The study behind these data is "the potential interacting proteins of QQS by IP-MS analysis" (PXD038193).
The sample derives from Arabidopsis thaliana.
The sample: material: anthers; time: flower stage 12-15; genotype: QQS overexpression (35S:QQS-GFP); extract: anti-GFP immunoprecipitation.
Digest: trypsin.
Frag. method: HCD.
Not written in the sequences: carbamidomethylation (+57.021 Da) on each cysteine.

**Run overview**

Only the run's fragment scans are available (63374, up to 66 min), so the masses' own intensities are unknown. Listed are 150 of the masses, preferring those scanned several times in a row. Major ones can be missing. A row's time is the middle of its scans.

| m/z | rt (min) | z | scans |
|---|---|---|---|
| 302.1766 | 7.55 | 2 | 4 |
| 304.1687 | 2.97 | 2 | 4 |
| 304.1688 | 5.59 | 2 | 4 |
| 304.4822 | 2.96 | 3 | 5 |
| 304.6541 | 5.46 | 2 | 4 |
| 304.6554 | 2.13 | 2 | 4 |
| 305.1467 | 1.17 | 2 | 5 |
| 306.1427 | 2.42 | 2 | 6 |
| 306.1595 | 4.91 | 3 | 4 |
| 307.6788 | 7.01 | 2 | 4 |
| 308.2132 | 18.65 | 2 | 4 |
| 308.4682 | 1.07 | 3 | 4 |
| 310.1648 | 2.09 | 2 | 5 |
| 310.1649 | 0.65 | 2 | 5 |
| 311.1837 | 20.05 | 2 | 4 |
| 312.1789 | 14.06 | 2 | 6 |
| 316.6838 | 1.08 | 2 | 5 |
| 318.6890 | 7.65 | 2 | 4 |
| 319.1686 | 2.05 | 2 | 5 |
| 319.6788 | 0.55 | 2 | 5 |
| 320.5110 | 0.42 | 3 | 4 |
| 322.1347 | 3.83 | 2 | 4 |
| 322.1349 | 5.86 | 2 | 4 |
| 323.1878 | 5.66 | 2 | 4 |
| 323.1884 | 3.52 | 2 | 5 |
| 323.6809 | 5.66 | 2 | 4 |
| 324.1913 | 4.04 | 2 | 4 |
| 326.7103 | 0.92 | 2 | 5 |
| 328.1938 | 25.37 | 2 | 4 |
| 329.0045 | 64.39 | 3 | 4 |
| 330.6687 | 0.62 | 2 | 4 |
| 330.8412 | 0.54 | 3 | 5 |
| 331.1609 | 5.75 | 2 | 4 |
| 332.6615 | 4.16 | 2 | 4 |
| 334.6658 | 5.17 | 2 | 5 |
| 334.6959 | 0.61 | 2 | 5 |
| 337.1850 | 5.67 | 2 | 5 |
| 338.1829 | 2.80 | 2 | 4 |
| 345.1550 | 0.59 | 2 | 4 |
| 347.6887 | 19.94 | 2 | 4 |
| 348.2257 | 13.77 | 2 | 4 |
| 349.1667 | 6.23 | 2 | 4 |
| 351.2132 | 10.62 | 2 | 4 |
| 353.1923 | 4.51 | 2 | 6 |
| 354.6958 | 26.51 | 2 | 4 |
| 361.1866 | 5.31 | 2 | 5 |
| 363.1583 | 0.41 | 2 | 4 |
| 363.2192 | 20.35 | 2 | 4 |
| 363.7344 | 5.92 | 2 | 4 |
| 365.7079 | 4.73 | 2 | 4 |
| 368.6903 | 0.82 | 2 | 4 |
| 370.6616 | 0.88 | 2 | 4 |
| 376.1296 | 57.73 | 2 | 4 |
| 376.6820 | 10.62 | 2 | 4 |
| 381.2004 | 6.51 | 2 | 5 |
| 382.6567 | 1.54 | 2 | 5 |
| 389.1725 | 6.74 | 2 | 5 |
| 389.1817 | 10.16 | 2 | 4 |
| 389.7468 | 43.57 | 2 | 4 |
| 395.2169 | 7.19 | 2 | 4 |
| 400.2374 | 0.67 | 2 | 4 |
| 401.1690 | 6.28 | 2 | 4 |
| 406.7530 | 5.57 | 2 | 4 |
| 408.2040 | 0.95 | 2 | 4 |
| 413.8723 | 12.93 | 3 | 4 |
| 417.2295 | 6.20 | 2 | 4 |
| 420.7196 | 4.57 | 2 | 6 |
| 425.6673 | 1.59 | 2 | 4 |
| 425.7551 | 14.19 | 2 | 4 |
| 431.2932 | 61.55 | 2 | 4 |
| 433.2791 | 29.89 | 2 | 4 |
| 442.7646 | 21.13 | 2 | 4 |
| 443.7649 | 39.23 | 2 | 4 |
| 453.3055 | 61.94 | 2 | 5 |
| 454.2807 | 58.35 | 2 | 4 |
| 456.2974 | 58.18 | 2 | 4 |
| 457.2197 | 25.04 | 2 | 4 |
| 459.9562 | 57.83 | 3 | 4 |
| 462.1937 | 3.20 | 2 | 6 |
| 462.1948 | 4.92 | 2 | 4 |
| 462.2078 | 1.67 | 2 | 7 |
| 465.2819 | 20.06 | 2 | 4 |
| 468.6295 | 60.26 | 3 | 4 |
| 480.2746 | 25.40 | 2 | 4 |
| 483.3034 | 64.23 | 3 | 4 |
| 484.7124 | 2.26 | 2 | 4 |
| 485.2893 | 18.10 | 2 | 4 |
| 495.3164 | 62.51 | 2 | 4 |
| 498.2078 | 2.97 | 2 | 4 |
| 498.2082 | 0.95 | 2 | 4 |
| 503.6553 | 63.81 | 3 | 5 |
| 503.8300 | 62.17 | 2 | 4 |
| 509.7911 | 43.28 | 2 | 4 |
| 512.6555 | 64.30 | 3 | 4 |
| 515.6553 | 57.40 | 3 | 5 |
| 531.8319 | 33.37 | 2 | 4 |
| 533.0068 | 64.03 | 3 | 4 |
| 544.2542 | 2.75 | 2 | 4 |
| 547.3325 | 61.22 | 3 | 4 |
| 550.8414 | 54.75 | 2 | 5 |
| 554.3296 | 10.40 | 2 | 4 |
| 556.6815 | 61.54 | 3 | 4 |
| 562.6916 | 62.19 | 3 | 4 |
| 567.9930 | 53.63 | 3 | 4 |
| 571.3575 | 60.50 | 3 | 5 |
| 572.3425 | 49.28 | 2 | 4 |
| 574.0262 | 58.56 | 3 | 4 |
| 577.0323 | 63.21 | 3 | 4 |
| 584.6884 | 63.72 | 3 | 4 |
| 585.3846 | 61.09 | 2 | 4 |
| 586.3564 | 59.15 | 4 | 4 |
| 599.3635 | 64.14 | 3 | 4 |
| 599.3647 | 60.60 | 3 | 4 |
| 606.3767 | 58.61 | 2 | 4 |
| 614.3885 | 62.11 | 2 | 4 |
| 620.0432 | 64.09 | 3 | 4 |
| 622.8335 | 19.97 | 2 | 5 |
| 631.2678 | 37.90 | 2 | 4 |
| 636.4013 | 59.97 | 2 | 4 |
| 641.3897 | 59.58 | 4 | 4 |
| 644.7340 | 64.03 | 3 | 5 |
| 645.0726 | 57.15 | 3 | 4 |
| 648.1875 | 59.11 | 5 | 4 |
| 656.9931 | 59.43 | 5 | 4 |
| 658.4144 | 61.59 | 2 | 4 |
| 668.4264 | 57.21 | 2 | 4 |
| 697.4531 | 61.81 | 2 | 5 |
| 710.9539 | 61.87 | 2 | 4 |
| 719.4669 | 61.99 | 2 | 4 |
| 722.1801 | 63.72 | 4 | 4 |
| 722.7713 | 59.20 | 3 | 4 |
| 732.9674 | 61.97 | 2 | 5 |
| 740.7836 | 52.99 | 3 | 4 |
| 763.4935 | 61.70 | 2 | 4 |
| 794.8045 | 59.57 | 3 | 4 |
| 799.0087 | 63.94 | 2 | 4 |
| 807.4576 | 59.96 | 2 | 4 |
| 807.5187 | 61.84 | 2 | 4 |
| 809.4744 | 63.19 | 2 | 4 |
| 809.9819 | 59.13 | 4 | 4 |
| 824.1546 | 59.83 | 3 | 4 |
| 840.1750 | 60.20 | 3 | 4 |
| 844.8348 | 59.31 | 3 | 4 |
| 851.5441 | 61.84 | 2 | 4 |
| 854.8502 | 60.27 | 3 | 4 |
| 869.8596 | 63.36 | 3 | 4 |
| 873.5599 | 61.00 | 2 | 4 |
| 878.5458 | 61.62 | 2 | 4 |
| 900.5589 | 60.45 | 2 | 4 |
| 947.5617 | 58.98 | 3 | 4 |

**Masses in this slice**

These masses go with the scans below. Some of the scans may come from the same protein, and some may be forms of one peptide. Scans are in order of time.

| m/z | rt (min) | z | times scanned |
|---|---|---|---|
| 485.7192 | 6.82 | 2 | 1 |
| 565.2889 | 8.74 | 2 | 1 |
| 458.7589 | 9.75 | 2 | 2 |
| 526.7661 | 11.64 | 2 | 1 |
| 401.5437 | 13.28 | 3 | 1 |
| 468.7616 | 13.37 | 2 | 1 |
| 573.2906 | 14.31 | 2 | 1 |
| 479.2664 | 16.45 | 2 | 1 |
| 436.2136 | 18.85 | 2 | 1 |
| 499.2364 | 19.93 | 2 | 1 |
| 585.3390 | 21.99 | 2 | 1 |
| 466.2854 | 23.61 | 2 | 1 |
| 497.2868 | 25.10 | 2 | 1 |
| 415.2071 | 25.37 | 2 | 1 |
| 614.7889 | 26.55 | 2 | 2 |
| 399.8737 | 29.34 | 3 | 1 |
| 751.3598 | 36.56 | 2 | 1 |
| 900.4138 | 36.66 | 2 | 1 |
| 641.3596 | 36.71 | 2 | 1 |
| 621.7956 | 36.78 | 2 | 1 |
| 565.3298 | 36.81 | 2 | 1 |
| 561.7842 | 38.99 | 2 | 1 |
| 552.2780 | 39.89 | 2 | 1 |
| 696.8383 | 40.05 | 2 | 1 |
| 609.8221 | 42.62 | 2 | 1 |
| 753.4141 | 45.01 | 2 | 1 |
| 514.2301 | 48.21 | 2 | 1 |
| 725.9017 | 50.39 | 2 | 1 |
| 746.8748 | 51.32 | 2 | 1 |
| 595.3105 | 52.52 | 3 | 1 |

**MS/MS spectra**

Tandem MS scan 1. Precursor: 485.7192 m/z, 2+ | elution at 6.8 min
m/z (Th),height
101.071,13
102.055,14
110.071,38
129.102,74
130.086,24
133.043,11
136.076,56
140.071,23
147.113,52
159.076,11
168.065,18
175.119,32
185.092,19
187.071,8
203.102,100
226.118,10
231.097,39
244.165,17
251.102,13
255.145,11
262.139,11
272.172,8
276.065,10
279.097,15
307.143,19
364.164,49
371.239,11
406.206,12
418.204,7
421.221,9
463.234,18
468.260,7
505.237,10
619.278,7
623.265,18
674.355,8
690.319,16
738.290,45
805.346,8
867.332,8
Assignments: 147.113 [y1 +K] | 262.139 [y2 +D] | 406.206 [b3 +KYN] | 129.102 [y1-H2O] | 130.086 [y1-NH3] | 136.076 [immonium Y]
Assignment: KYNMGDDK
Confidence in the match: very likely
From: Calcium-dependent protein kinase 3 (CPK3, Q42479)
Probable co-eluting peptide: TEDCVGCK, charge 2, m/z 484.69; its peaks: 231.097 [b2] | 307.143 [y2] | 364.164 [y3] | 463.234 [y4] | 623.265 [y5] | 738.290 [y6] | 867.332 [y7]

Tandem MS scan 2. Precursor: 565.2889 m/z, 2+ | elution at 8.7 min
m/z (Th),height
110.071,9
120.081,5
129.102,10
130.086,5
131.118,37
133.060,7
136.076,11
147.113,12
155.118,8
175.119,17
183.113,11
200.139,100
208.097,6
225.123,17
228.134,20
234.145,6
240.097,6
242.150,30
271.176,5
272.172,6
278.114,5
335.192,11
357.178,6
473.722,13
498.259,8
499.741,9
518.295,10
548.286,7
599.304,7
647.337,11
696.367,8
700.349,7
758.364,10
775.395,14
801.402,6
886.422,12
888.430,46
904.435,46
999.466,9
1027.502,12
Assignments: 147.113 [y1 +K] | 234.145 [y2 +S] | 335.192 [y3 +T] | 498.259 [y4 +Y] | 599.304 [y5 +T] | 700.349 [y6 +T] | 801.402 [y7 +T] | 888.430 [y8 +S] | 242.150 [b2 +LQ] | 129.102 [y1-H2O] | 130.086 [y1-NH3] | 999.466 [y9-NH3] | 499.741 [y9-H2O 2+] | 225.123 [b2-NH3] | 136.076 [immonium Y]
Assignment: LQSTTTYTSK
Confidence in the match: near certain
From: GDSL esterase/lipase EXL6 (EXL6, Q93X94)

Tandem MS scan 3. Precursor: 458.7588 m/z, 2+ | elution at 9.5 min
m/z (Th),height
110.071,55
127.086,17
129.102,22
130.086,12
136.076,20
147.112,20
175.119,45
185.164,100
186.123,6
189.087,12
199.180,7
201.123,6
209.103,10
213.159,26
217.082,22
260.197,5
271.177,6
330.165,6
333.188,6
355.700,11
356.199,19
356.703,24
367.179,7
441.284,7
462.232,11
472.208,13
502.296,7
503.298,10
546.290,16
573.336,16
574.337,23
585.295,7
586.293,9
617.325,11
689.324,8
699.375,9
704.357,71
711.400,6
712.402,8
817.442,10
Assignments: 147.112 [y1 +K] | 546.290 [y5] | 617.325 [y6 +A] | 704.357 [y7 +S] | 817.442 [y8 +L] | 213.159 [b2 +VL] | 129.102 [y1-H2O] | 130.086 [y1-NH3] | 185.164 [a2]
Assignment: VLSAGDQVK
Confidence in the match: near certain
From: GDSL esterase/lipase EXL6 (EXL6, Q93X94)

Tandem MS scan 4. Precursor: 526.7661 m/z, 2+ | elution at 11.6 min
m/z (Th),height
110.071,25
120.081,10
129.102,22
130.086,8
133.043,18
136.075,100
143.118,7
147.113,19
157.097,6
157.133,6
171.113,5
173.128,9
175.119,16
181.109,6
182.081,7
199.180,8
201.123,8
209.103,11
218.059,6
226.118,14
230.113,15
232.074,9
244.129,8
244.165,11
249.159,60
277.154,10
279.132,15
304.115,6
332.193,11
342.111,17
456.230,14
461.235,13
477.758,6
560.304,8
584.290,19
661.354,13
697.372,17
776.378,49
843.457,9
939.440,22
Assignments: 147.113 [y1 +K] | 332.193 [y3 +NA] | 461.235 [y4 +E] | 560.304 [y5 +V] | 661.354 [y6 +T] | 776.378 [y7 +D] | 939.440 [y8 +Y] | 277.154 [b2 +IY] | 129.102 [y1-H2O] | 130.086 [y1-NH3] | 201.123 [y2-NH3] | 249.159 [a2] | 136.075 [immonium Y]
Assignment: IYDTVENAK
Confidence in the match: near certain
From: Small ribosomal subunit protein eS24y (RPS24B, Q8LC83)

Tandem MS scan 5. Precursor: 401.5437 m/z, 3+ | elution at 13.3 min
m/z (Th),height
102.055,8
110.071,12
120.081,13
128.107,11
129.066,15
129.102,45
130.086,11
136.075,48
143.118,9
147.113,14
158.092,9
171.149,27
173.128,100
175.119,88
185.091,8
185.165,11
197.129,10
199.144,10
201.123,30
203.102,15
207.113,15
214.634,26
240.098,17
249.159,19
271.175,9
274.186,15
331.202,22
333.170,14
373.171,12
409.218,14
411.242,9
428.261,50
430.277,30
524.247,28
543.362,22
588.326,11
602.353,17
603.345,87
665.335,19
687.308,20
Assignments: 147.113 [y1 +K] | 201.123 [b2 +VT] | 129.102 [y1-H2O] | 130.086 [y1-NH3] | 173.128 [a2] | 102.055 [immonium E] | 110.071 [immonium H] | 120.081 [immonium F]
Assignment: VTTEFNHINK
Confidence in the match: toss-up
Not ruled out: TISTYIDSFR (long shot)
From: Phytochrome-associated serine/threonine-protein phosphatase 3 (FYPP3, Q9LHE7), if the peptide is right

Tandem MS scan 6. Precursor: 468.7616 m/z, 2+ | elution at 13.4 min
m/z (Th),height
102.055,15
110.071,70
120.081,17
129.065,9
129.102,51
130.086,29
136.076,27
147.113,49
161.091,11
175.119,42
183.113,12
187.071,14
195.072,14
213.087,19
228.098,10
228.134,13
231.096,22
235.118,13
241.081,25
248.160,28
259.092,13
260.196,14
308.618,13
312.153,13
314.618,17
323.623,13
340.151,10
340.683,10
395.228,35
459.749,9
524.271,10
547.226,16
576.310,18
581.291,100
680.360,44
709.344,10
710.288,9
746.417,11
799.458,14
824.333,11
Assignments: 147.113 [y1 +K] | 260.196 [y2 +I] | 799.458 [y7] | 235.118 [b2 +HP] | 129.102 [y1-H2O] | 130.086 [y1-NH3] | 459.749 [precursor-H2O 2+] | 312.153 [internal PDV] | 102.055 [immonium E] | 110.071 [immonium H]
Assignment: HPDVVEIK
Confidence in the match: near certain
From: Mitogen-activated protein kinase 8 (MPK8, Q9LM33) (or a close relative)

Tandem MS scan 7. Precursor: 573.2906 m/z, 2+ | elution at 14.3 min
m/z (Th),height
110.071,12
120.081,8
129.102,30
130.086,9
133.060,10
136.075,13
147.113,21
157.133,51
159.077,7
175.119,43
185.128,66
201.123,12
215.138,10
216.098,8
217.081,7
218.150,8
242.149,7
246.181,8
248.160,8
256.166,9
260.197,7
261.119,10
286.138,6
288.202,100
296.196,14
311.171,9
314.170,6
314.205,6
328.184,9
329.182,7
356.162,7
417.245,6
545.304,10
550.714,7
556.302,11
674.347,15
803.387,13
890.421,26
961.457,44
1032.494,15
Assignments: 175.119 [y1 +R] | 417.245 [y3 +LE] | 545.304 [y4 +Q] | 674.347 [y5 +E] | 803.387 [y6 +E] | 890.421 [y7 +S] | 961.457 [y8 +A] | 1032.494 [y9 +A] | 185.128 [b2 +LA] | 256.166 [b3 +A] | 157.133 [a2] | 159.077 [internal AS] | 217.081 [internal SE] | 242.149 [internal QL]
Assignment: LAASEEQLER
Confidence in the match: near certain
From: Probable serine/threonine protein kinase IREH1 (IREH1, F4J6F6)

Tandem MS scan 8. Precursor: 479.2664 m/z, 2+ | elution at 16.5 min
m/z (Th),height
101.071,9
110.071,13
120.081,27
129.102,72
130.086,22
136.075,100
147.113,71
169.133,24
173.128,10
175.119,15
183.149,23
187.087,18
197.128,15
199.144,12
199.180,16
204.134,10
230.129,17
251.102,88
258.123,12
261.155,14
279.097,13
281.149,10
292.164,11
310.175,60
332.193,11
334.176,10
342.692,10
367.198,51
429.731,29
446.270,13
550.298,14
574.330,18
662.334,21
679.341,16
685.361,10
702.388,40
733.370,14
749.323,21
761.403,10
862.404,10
Assignments: 147.113 [y1 +K] | 204.134 [y2 +G] | 662.334 [y6] | 761.403 [y7 +V] | 429.731 [y8 2+ +P] | 197.128 [b2 +VP] | 129.102 [y1-H2O] | 130.086 [y1-NH3] | 169.133 [a2]
Assignment: VPVSELEGK
Confidence in the match: near certain
From: Probable nucleoredoxin 1 (At1g60420, O80763)

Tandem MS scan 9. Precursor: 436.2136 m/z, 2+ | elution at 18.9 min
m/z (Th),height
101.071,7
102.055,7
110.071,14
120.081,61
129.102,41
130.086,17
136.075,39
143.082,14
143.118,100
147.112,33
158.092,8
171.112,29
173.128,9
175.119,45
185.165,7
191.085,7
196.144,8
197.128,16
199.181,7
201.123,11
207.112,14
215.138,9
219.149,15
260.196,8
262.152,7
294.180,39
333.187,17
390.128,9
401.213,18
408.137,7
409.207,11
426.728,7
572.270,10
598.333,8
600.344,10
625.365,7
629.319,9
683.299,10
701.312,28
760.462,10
Assignments: 147.112 [y1 +K] | 294.180 [y2 +F] | 409.207 [y3 +D] | 572.270 [y4 +Y] | 701.312 [y5 +E] | 171.112 [b2 +AV] | 129.102 [y1-H2O] | 130.086 [y1-NH3] | 683.299 [y5-H2O] | 143.118 [a2] | 390.128 [internal EYD-H2O] | 408.137 [internal EYD] | 102.055 [immonium E] | 120.081 [immonium F] | 136.075 [immonium Y]
Assignment: AVEYDFK
Confidence in the match: near certain
From: GDSL esterase/lipase EXL6 (EXL6, Q93X94)

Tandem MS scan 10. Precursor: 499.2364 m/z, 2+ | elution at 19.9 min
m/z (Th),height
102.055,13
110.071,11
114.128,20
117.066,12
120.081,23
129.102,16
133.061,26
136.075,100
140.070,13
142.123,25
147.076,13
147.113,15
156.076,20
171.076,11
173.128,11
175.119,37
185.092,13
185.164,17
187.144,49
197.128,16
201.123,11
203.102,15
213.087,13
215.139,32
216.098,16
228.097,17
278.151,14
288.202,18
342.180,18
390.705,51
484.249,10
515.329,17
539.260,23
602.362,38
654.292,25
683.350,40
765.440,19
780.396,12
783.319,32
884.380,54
Assignments: 147.113 [y1 +K] | 278.151 [y2 +M] | 539.260 [y4 +FN] | 654.292 [y5 +D] | 783.319 [y6 +E] | 884.380 [y7 +T] | 215.139 [b2 +IT] | 129.102 [y1-H2O] | 197.128 [b2-H2O] | 187.144 [a2] | 102.055 [immonium E] | 120.081 [immonium F]
Assignment: ITEDFNMK
Confidence in the match: near certain
From: GDSL esterase/lipase EXL6 (EXL6, Q93X94)

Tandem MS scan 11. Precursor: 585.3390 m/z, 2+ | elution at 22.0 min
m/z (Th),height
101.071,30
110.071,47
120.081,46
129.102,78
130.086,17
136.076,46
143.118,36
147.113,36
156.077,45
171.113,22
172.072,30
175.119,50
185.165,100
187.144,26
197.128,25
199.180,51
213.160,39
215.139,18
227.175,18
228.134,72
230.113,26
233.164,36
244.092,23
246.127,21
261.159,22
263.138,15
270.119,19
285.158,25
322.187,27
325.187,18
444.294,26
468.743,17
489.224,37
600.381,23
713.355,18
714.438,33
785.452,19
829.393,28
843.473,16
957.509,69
Assignments: 175.119 [y1 +R] | 444.294 [y4 +GVI] | 600.381 [y6 +GV] | 843.473 [y8 +EN] | 957.509 [y9 +N] | 213.160 [b2 +LV] | 185.165 [a2]
Assignment: LVNENGVGVIR
Confidence in the match: very likely
From: Probable nucleoredoxin 1 (At1g60420, O80763)

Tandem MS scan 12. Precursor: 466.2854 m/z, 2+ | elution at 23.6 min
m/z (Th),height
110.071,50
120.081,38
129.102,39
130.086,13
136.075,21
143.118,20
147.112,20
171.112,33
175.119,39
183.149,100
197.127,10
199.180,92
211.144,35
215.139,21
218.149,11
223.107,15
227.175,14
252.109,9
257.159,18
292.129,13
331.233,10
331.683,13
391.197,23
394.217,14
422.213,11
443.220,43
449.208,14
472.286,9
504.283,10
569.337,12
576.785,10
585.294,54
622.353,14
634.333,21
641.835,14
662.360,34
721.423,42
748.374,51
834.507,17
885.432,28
Assignments: 147.112 [y1 +K] | 218.149 [y2 +A] | 331.233 [y3 +I] | 622.353 [y5 +YQ] | 721.423 [y6 +V] | 834.507 [y7 +I] | 211.144 [b2 +PI] | 129.102 [y1-H2O] | 130.086 [y1-NH3] | 183.149 [a2] | 391.197 [internal VYQ] | 504.283 [internal IVYQ] | 136.075 [immonium Y]
Assignment: PIVYQIAK
Confidence in the match: near certain
From: GDSL esterase/lipase EXL6 (EXL6, Q93X94)

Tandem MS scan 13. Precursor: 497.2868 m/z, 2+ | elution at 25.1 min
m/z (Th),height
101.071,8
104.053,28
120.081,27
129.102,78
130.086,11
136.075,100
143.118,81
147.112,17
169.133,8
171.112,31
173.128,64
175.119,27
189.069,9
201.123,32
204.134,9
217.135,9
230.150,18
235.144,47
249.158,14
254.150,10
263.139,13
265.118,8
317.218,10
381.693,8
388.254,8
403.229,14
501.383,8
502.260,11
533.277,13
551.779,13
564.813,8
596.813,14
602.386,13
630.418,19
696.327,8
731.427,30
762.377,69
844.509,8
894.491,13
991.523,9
Assignments: 147.112 [y1 +K] | 317.218 [y3 +GI] | 388.254 [y4 +A] | 602.386 [y6 +TL] | 731.427 [y7 +E] | 894.491 [y8 +Y] | 263.139 [b2 +VY] | 129.102 [y1-H2O] | 130.086 [y1-NH3] | 235.144 [a2] | 136.075 [immonium Y]
Assignment: VYETLAGIK
Confidence in the match: near certain
From: Ketose-bisphosphate aldolase class-II family protein (At1g18270, F4IAP5)

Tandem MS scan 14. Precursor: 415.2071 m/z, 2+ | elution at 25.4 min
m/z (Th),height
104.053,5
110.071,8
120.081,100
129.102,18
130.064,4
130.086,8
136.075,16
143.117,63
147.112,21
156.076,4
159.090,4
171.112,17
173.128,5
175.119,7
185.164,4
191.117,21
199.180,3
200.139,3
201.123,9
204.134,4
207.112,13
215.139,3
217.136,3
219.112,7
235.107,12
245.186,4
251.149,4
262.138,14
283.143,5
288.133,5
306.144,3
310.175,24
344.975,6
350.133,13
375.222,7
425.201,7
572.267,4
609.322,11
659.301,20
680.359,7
Assignments: 147.112 [y1 +K] | 310.175 [y2 +Y] | 425.201 [y3 +D] | 572.267 [y4 +F] | 659.301 [y5 +S] | 171.112 [b2 +GL] | 129.102 [y1-H2O] | 130.086 [y1-NH3] | 143.117 [a2] | 173.128 [internal LS-CO] | 201.123 [internal LS] | 207.112 [internal SF-CO] | 235.107 [internal SF] | 350.133 [internal SFD] | 120.081 [immonium F] | 136.075 [immonium Y]
Assignment: GLSFDYK
Confidence in the match: near certain
From: GDSL esterase/lipase EXL6 (EXL6, Q93X94)

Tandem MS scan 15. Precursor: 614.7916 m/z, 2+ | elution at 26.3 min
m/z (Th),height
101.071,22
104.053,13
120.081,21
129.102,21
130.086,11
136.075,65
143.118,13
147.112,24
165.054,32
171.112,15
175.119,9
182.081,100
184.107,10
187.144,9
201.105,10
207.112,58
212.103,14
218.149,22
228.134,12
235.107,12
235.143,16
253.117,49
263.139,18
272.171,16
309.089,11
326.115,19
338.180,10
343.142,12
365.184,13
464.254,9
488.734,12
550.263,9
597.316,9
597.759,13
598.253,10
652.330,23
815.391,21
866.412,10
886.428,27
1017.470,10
Assignments: 147.112 [y1 +K] | 218.149 [y2 +A] | 652.330 [y6] | 815.391 [y7 +Y] | 886.428 [y8 +A] | 1017.470 [y9 +M] | 212.103 [b2 +NP] | 343.142 [b3 +M] | 129.102 [y1-H2O] | 130.086 [y1-NH3] | 326.115 [b3-NH3] | 184.107 [a2] | 104.053 [immonium M] | 120.081 [immonium F] | 136.075 [immonium Y]
Assignment: NPMAYGFTEAK
Confidence in the match: very likely
From: GDSL esterase/lipase EXL6 (EXL6, Q93X94)

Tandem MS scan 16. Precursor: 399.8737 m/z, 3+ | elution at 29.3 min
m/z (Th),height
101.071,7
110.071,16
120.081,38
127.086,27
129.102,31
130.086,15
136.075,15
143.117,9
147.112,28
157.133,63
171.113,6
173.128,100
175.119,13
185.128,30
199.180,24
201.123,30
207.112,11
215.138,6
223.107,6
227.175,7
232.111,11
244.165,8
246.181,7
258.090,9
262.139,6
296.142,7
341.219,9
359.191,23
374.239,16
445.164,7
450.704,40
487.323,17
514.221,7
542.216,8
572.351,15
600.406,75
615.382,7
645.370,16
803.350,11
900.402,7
Assignments: 147.112 [y1 +K] | 262.139 [y2 +D] | 359.191 [y3 +P] | 803.350 [y6 +CFH] | 900.402 [y7 +P] | 450.704 [y7 2+] | 185.128 [b2 +AI] | 129.102 [y1-H2O] | 130.086 [y1-NH3] | 157.133 [a2] | 445.164 [internal CFH] | 542.216 [internal PCFH] | 110.071 [immonium H] | 120.081 [immonium F]
Assignment: AIIPCFHPDK
Confidence in the match: near certain
From: GDSL esterase/lipase EXL6 (EXL6, Q93X94)

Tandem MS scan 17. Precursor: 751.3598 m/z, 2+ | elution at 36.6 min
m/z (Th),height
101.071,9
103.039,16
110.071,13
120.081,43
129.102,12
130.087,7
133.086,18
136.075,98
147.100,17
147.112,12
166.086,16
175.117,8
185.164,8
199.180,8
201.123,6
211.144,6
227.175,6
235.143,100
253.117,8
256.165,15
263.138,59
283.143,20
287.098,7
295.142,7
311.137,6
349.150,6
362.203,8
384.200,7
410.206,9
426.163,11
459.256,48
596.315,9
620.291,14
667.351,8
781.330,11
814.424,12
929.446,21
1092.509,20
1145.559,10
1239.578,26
Assignments: 147.112 [y1 +K] | 362.203 [y3 +SQ] | 459.256 [y4 +P] | 596.315 [y5 +H] | 667.351 [y6 +A] | 814.424 [y7 +F] | 929.446 [y8 +D] | 1092.509 [y9 +Y] | 1239.578 [y10 +F] | 620.291 [y10 2+] | 263.138 [b2 +YV] | 410.206 [b3 +F] | 129.102 [y1-H2O] | 130.087 [y1-NH3] | 235.143 [a2] | 283.143 [internal FY-CO] | 311.137 [internal FY] | 426.163 [internal FYD] | 101.071 [immonium Q] | 110.071 [immonium H] | 120.081 [immonium F] | 136.075 [immonium Y]
Assignment: YVFYDFAHPSQK
Confidence in the match: near certain
From: GDSL esterase/lipase EXL6 (EXL6, Q93X94)

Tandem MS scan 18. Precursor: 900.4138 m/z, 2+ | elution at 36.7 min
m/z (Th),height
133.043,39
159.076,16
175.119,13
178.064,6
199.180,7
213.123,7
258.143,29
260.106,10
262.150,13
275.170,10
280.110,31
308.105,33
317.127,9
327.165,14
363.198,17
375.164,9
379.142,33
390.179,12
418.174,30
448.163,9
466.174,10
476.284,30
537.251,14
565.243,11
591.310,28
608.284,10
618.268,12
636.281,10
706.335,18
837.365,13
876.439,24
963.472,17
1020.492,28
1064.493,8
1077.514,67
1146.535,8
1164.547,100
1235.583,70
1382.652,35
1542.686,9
Assignments: 175.119 [y1 +R] | 262.150 [y2 +S] | 363.198 [y3 +T] | 476.284 [y4 +L] | 591.310 [y5 +D] | 706.335 [y6 +D] | 876.439 [y8 +GI] | 963.472 [y9 +S] | 1020.492 [y10 +G] | 1077.514 [y11 +G] | 1164.547 [y12 +S] | 1235.583 [y13 +A] | 1382.652 [y14 +F] | 1542.686 [y15 +C] | 159.076 [b2 +TG] | 258.143 [b3 +V] | 418.174 [b4 +C] | 565.243 [b5 +F] | 636.281 [b6 +A] | 1146.535 [y12-H2O] | 618.268 [b6-H2O] | 390.179 [a4] | 537.251 [a5] | 608.284 [a6] | 260.106 [internal VC] | 280.110 [internal CF-CO] | 308.105 [internal CF] | 317.127 [internal GVC] | 379.142 [internal CFA] | 466.174 [internal CFAS] | 133.043 [immonium C(cam)]
Assignment: TGVCFASGGSGIDDLTSR
Confidence in the match: near certain
From: GDSL esterase/lipase EXL6 (EXL6, Q93X94)

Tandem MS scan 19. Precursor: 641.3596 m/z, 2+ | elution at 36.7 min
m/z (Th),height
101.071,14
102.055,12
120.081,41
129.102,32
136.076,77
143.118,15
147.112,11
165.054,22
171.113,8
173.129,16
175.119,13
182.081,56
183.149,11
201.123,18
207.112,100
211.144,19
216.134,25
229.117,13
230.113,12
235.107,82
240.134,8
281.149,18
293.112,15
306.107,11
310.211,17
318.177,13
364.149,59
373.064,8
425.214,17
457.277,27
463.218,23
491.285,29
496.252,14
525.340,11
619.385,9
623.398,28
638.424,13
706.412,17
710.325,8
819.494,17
Assignments: 182.081 [y1 +Y] | 281.149 [y2 +V] | 491.285 [y4 +PI] | 619.385 [y5 +K] | 706.412 [y6 +S] | 819.494 [y7 +I] | 235.107 [b2 +AY] | 364.149 [b3 +E] | 463.218 [b4 +V] | 207.112 [a2] | 173.129 [internal IS-CO] | 183.149 [internal PI-CO] | 201.123 [internal IS] | 211.144 [internal PI] | 216.134 [internal SK] | 229.117 [internal EV] | 293.112 [internal YE] | 310.211 [internal PIV] | 102.055 [immonium E] | 136.076 [immonium Y]
Assignment: AYEVISKPIVY
Confidence in the match: near certain
From: GDSL esterase/lipase EXL6 (EXL6, Q93X94)

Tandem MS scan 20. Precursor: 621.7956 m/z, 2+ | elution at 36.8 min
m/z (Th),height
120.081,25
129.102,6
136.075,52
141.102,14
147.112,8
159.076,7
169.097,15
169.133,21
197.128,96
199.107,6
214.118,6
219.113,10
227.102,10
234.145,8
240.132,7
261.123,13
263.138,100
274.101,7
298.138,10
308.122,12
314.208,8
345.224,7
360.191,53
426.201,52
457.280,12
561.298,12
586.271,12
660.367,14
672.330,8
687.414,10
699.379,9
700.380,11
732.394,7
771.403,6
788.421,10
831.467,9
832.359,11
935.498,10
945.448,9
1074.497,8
Assignments: 147.112 [y1 +K] | 234.145 [y2 +S] | 672.330 [y6] | 832.359 [y7 +C] | 945.448 [y8 +L] | 1074.497 [y9 +E] | 586.271 [y10 2+ +P] | 169.097 [b2 +AP] | 298.138 [b3 +E] | 129.102 [y1-H2O] | 141.102 [a2] | 120.081 [immonium F]
Assignment: APELCGSFFSK
Confidence in the match: near certain
From: Mitogen-activated protein kinase 8 (MPK8, Q9LM33) (or a close relative)
Probable co-eluting peptide: SGYFQVTDLGR, charge 2, m/z 621.81; its peaks: 308.122 [b3] | 345.224 [y3] | 561.298 [y5] | 660.367 [y6] | 788.421 [y7] | 935.498 [y8]

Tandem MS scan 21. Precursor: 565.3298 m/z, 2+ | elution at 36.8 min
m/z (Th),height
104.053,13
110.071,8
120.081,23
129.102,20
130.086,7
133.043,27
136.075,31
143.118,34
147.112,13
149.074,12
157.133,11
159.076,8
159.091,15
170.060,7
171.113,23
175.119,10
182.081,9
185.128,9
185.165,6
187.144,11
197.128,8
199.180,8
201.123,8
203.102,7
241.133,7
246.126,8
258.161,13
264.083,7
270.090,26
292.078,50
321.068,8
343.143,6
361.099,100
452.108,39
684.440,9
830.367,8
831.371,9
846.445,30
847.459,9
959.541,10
Assignments: 147.112 [y1 +K] | 846.445 [y8] | 959.541 [y9 +I] | 171.113 [b2 +AV] | 129.102 [y1-H2O] | 130.086 [y1-NH3] | 143.118 [a2]
Assignment: AVIGAELESLK
Confidence in the match: very likely
From: Probable DNA primase large subunit (At1g67320, Q84WJ2)

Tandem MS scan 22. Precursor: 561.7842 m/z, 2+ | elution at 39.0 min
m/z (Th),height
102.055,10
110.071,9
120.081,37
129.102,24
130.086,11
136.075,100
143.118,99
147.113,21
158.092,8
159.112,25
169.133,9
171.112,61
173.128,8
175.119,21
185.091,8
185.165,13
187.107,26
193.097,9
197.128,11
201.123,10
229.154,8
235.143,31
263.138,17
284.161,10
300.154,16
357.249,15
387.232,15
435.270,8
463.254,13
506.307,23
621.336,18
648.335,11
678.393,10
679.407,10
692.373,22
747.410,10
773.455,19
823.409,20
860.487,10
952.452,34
Assignments: 175.119 [y1 +R] | 435.270 [y3 +FL] | 506.307 [y4 +A] | 621.336 [y5 +D] | 692.373 [y6 +A] | 823.409 [y7 +M] | 952.452 [y8 +E] | 171.112 [b2 +AV] | 300.154 [b3 +E] | 158.092 [y1-NH3] | 143.118 [a2] | 102.055 [immonium E] | 120.081 [immonium F]
Assignment: AVEMADAFLR
Confidence in the match: near certain
From: Ketose-bisphosphate aldolase class-II family protein (At1g18270, F4IAP5)

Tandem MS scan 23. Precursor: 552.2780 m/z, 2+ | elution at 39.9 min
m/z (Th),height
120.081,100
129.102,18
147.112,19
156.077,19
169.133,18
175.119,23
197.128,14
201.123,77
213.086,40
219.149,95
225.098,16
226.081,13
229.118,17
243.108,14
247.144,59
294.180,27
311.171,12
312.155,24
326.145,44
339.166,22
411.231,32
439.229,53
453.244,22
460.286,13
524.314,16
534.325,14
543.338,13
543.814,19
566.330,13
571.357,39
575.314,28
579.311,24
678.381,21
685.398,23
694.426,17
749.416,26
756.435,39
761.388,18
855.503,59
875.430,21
Assignments: 175.119 [y1 +R] | 460.286 [y4 +TLA] | 575.314 [y5 +D] | 761.388 [y6 +W] | 875.430 [y7 +N] | 229.118 [b2 +DI] | 201.123 [a2]
Assignment: DINWDTLAR
Confidence in the match: near certain
From: Probable serine/threonine protein kinase IREH1 (IREH1, F4J6F6) (or a close relative)

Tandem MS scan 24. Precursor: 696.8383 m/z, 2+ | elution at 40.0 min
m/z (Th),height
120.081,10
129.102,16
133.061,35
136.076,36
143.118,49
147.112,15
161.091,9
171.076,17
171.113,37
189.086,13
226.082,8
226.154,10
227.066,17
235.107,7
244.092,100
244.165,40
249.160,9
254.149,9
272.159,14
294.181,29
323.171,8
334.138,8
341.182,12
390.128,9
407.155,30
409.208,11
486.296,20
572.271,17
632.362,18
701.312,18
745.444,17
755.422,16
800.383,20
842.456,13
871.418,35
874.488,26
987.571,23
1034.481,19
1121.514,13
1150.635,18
Against scan 9, this peptide measures about 521.25 Da heavier. Shared peaks include that scan's y1, y2, y3, y4 and y5.
Assignments: 147.112 [y1 +K] | 294.181 [y2 +F] | 409.208 [y3 +D] | 572.271 [y4 +Y] | 701.312 [y5 +E] | 800.383 [y6 +V] | 871.418 [y7 +A] | 1034.481 [y8 +Y] | 1121.514 [y9 +S] | 171.113 [b2 +GL] | 272.159 [b3 +T] | 129.102 [y1-H2O] | 254.149 [b3-H2O] | 341.182 [b4-H2O] | 143.118 [a2] | 244.165 [a3] | 161.091 [internal TS-CO] | 171.076 [internal TS-H2O] | 189.086 [internal TS] | 235.107 [internal YA] | 120.081 [immonium F] | 136.076 [immonium Y]
Assignment: GLTSYAVEYDFK
Confidence in the match: near certain
From: GDSL esterase/lipase EXL6 (EXL6, Q93X94)
Probable co-eluting peptide: DQYLEISTSLPK, charge 2, m/z 697.37; its peaks: 244.092 [b2] | 407.155 [b3] | 632.362 [y6] | 745.444 [y7] | 874.488 [y8] | 987.571 [y9] | 1150.635 [y10]

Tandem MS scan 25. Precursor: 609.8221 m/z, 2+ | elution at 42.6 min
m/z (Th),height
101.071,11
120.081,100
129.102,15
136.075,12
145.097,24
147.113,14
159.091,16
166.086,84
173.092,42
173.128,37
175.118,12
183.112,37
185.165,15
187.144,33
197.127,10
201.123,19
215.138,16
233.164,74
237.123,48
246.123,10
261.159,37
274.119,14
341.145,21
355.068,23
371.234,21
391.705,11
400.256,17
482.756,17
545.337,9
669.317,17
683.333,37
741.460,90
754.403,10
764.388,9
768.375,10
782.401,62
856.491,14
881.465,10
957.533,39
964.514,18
Assignments: 166.086 [y1 +F] | 237.123 [y2 +A] | 683.333 [b8] | 782.401 [b9 +V] | 881.465 [b10 +V] | 764.388 [b9-H2O] | 964.514 [b11-H2O] | 754.403 [a9] | 341.145 [internal PAGD] | 120.081 [immonium F]
Assignment: LPAGDTAGVVTAF
Confidence in the match: very likely
From: Xyloglucan endotransglucosylase/hydrolase protein 4 (XTH4, Q39099)

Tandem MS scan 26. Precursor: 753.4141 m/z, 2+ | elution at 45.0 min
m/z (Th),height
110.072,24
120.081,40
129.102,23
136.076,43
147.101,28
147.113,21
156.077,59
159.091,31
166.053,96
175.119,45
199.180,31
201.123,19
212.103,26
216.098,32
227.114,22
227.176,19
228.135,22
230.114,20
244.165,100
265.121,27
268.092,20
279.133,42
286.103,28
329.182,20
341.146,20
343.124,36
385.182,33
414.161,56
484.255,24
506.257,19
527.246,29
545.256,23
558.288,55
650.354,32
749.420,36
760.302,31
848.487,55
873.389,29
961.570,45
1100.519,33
Assignments: 147.113 [y1 +K] | 244.165 [y2 +P] | 650.354 [y6] | 749.420 [y7 +V] | 848.487 [y8 +V] | 961.570 [y9 +I] | 545.256 [b6] | 129.102 [y1-H2O] | 286.103 [b3-H2O] | 343.124 [b4-H2O] | 414.161 [b5-H2O] | 527.246 [b6-H2O] | 216.098 [internal SGA] | 329.182 [internal SGAL] | 136.076 [immonium Y]
Assignment: ESSGALIVVGSYVPK
Confidence in the match: very likely
From: Ketose-bisphosphate aldolase class-II family protein (At1g18270, F4IAP5)

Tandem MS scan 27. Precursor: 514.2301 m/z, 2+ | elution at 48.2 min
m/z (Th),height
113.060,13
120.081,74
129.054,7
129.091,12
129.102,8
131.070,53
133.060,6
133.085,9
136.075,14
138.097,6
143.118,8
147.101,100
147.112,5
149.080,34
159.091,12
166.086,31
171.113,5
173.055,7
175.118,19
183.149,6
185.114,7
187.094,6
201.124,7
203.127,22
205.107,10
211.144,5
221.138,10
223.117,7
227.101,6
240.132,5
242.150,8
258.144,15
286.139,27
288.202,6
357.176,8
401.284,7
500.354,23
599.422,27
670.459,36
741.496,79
Assignments: 166.086 [y1 +F] | 120.081 [immonium F]
Assignment: APELCGSFF
Confidence in the match: toss-up
From: Mitogen-activated protein kinase 8 (MPK8, Q9LM33) (or a close relative), if the peptide is right

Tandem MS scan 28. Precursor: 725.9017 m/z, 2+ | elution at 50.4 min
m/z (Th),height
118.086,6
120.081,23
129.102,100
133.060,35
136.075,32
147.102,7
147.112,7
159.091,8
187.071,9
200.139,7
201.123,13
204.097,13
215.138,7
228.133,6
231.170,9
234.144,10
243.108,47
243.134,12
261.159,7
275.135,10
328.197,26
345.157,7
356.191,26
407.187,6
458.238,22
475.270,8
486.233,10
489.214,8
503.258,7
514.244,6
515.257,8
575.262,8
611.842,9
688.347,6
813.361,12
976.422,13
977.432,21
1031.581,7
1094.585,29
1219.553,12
Assignments: 147.112 [y1 +K] | 234.144 [y2 +S] | 1094.585 [y9] | 611.842 [y10 2+ +K] | 129.102 [y1-H2O] | 201.123 [a2] | 120.081 [immonium F]
Assignment: DLKPENFLFLSK
Confidence in the match: very likely
From: Calcium-dependent protein kinase 3 (CPK3, Q42479)

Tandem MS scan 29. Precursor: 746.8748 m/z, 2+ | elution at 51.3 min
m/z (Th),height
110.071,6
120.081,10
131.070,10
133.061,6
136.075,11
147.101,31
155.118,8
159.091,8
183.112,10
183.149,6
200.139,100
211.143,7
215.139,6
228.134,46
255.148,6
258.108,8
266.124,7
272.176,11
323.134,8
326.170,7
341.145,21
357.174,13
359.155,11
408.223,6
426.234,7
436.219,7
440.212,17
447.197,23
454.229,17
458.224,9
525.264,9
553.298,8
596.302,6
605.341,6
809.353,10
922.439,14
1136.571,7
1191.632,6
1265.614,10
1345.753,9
Assignments: none made
Assignment: unidentified

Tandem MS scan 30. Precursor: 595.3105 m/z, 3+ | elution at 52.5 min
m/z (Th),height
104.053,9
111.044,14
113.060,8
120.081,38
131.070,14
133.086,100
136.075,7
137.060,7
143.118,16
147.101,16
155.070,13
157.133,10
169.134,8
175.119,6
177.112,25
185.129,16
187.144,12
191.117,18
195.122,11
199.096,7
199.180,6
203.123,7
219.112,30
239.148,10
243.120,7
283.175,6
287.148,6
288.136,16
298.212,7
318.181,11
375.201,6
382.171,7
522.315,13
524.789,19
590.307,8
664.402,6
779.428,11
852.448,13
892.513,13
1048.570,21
Assignments: 175.119 [y1 +R] | 522.315 [y4 +PIH] | 852.448 [y7 +GCL] | 1048.570 [y9 +PV] | 524.789 [y9 2+] | 590.307 [y10 2+ +M] | 219.112 [b2 +FA] | 318.181 [b3 +V] | 191.117 [a2] | 288.136 [internal VMG] | 104.053 [immonium M] | 120.081 [immonium F]
Assignment: FAVMGVMPVGCLPIHR
Confidence in the match: very likely
From: GDSL esterase/lipase EXL6 (EXL6, Q93X94)

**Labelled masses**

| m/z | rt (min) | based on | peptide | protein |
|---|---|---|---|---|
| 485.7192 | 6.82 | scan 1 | KYNMGDDK | CPK3 |
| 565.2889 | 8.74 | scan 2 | LQSTTTYTSK | EXL6 |
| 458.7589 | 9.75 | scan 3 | VLSAGDQVK | EXL6 |
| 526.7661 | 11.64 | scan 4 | IYDTVENAK | RPS24B |
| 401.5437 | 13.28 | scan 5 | VTTEFNHINK (uncertain) | FYPP3, if the peptide is right |
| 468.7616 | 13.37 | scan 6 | HPDVVEIK | MPK8 (or a close relative) |
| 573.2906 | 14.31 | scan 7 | LAASEEQLER | IREH1 |
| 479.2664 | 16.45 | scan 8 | VPVSELEGK | At1g60420 |
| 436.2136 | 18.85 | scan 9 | AVEYDFK | EXL6 |
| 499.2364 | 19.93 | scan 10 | ITEDFNMK | EXL6 |
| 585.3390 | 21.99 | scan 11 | LVNENGVGVIR | At1g60420 |
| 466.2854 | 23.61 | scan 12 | PIVYQIAK | EXL6 |
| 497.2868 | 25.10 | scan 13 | VYETLAGIK | Ketose-bisphosphate aldolase class-II family protein (F4IAP5) |
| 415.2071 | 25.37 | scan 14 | GLSFDYK | EXL6 |
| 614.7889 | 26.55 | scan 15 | NPMAYGFTEAK | EXL6 |
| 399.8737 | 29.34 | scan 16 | AIIPCFHPDK | EXL6 |
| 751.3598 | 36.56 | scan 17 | YVFYDFAHPSQK | EXL6 |
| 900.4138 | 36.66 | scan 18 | TGVCFASGGSGIDDLTSR | EXL6 |
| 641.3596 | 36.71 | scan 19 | AYEVISKPIVY | EXL6 |
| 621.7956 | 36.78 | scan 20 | APELCGSFFSK | MPK8 (or a close relative) |
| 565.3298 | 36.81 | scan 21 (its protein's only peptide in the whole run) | AVIGAELESLK | At1g67320 (rests on one peptide) |
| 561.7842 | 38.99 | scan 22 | AVEMADAFLR | Ketose-bisphosphate aldolase class-II family protein (F4IAP5) |
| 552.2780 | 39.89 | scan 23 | DINWDTLAR | IREH1 (or a close relative) |
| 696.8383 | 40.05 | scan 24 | GLTSYAVEYDFK | EXL6 |
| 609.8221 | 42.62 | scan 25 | LPAGDTAGVVTAF | XTH4 |
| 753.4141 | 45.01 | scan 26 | ESSGALIVVGSYVPK | Ketose-bisphosphate aldolase class-II family protein (F4IAP5) |
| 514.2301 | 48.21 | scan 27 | APELCGSFF (only a guess) | MPK8 (or a close relative), if the peptide is right |
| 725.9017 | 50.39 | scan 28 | DLKPENFLFLSK | CPK3 |
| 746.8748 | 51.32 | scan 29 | unknown | - |
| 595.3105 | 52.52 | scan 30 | FAVMGVMPVGCLPIHR | EXL6 |

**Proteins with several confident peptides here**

- Scans 1 and 28: 2 peptides of Calcium-dependent protein kinase 3 (CPK3, Q42479). These scans cover residues 202-213 and 482-489 of its 529 residues.
- Scans 2, 3, 9, 10, 12, 14, 15, 16, 17, 18, 19, 24 and 30: 13 peptides of GDSL esterase/lipase EXL6 (EXL6, Q93X94). These scans cover residues 58-64, 106-123, 127-135, 183-192, 212-227, 244-251, 255-266, 285-295 and 304-340 of its 343 residues.
- Scans 6 and 20: 2 peptides of Mitogen-activated protein kinase 8 (MPK8, Q9LM33). These scans cover residues 160-167 and 276-286 of its 589 residues. Each could also come from a close relative. Scan 27 may belong here too.
- Scans 7 and 23: 2 peptides of Probable serine/threonine protein kinase IREH1 (IREH1, F4J6F6). These scans cover residues 1056-1065 and 1173-1181 of its 1296 residues. 1 of the peptides could also come from a close relative.
- Scans 8 and 11: 2 peptides of Probable nucleoredoxin 1 (At1g60420, O80763). These scans cover residues 136-146 and 196-204 of its 578 residues.
- Scans 13, 22 and 26: 3 peptides of Ketose-bisphosphate aldolase class-II family protein (At1g18270, F4IAP5). These scans cover residues 607-615, 932-946 and 987-996 of its 1393 residues.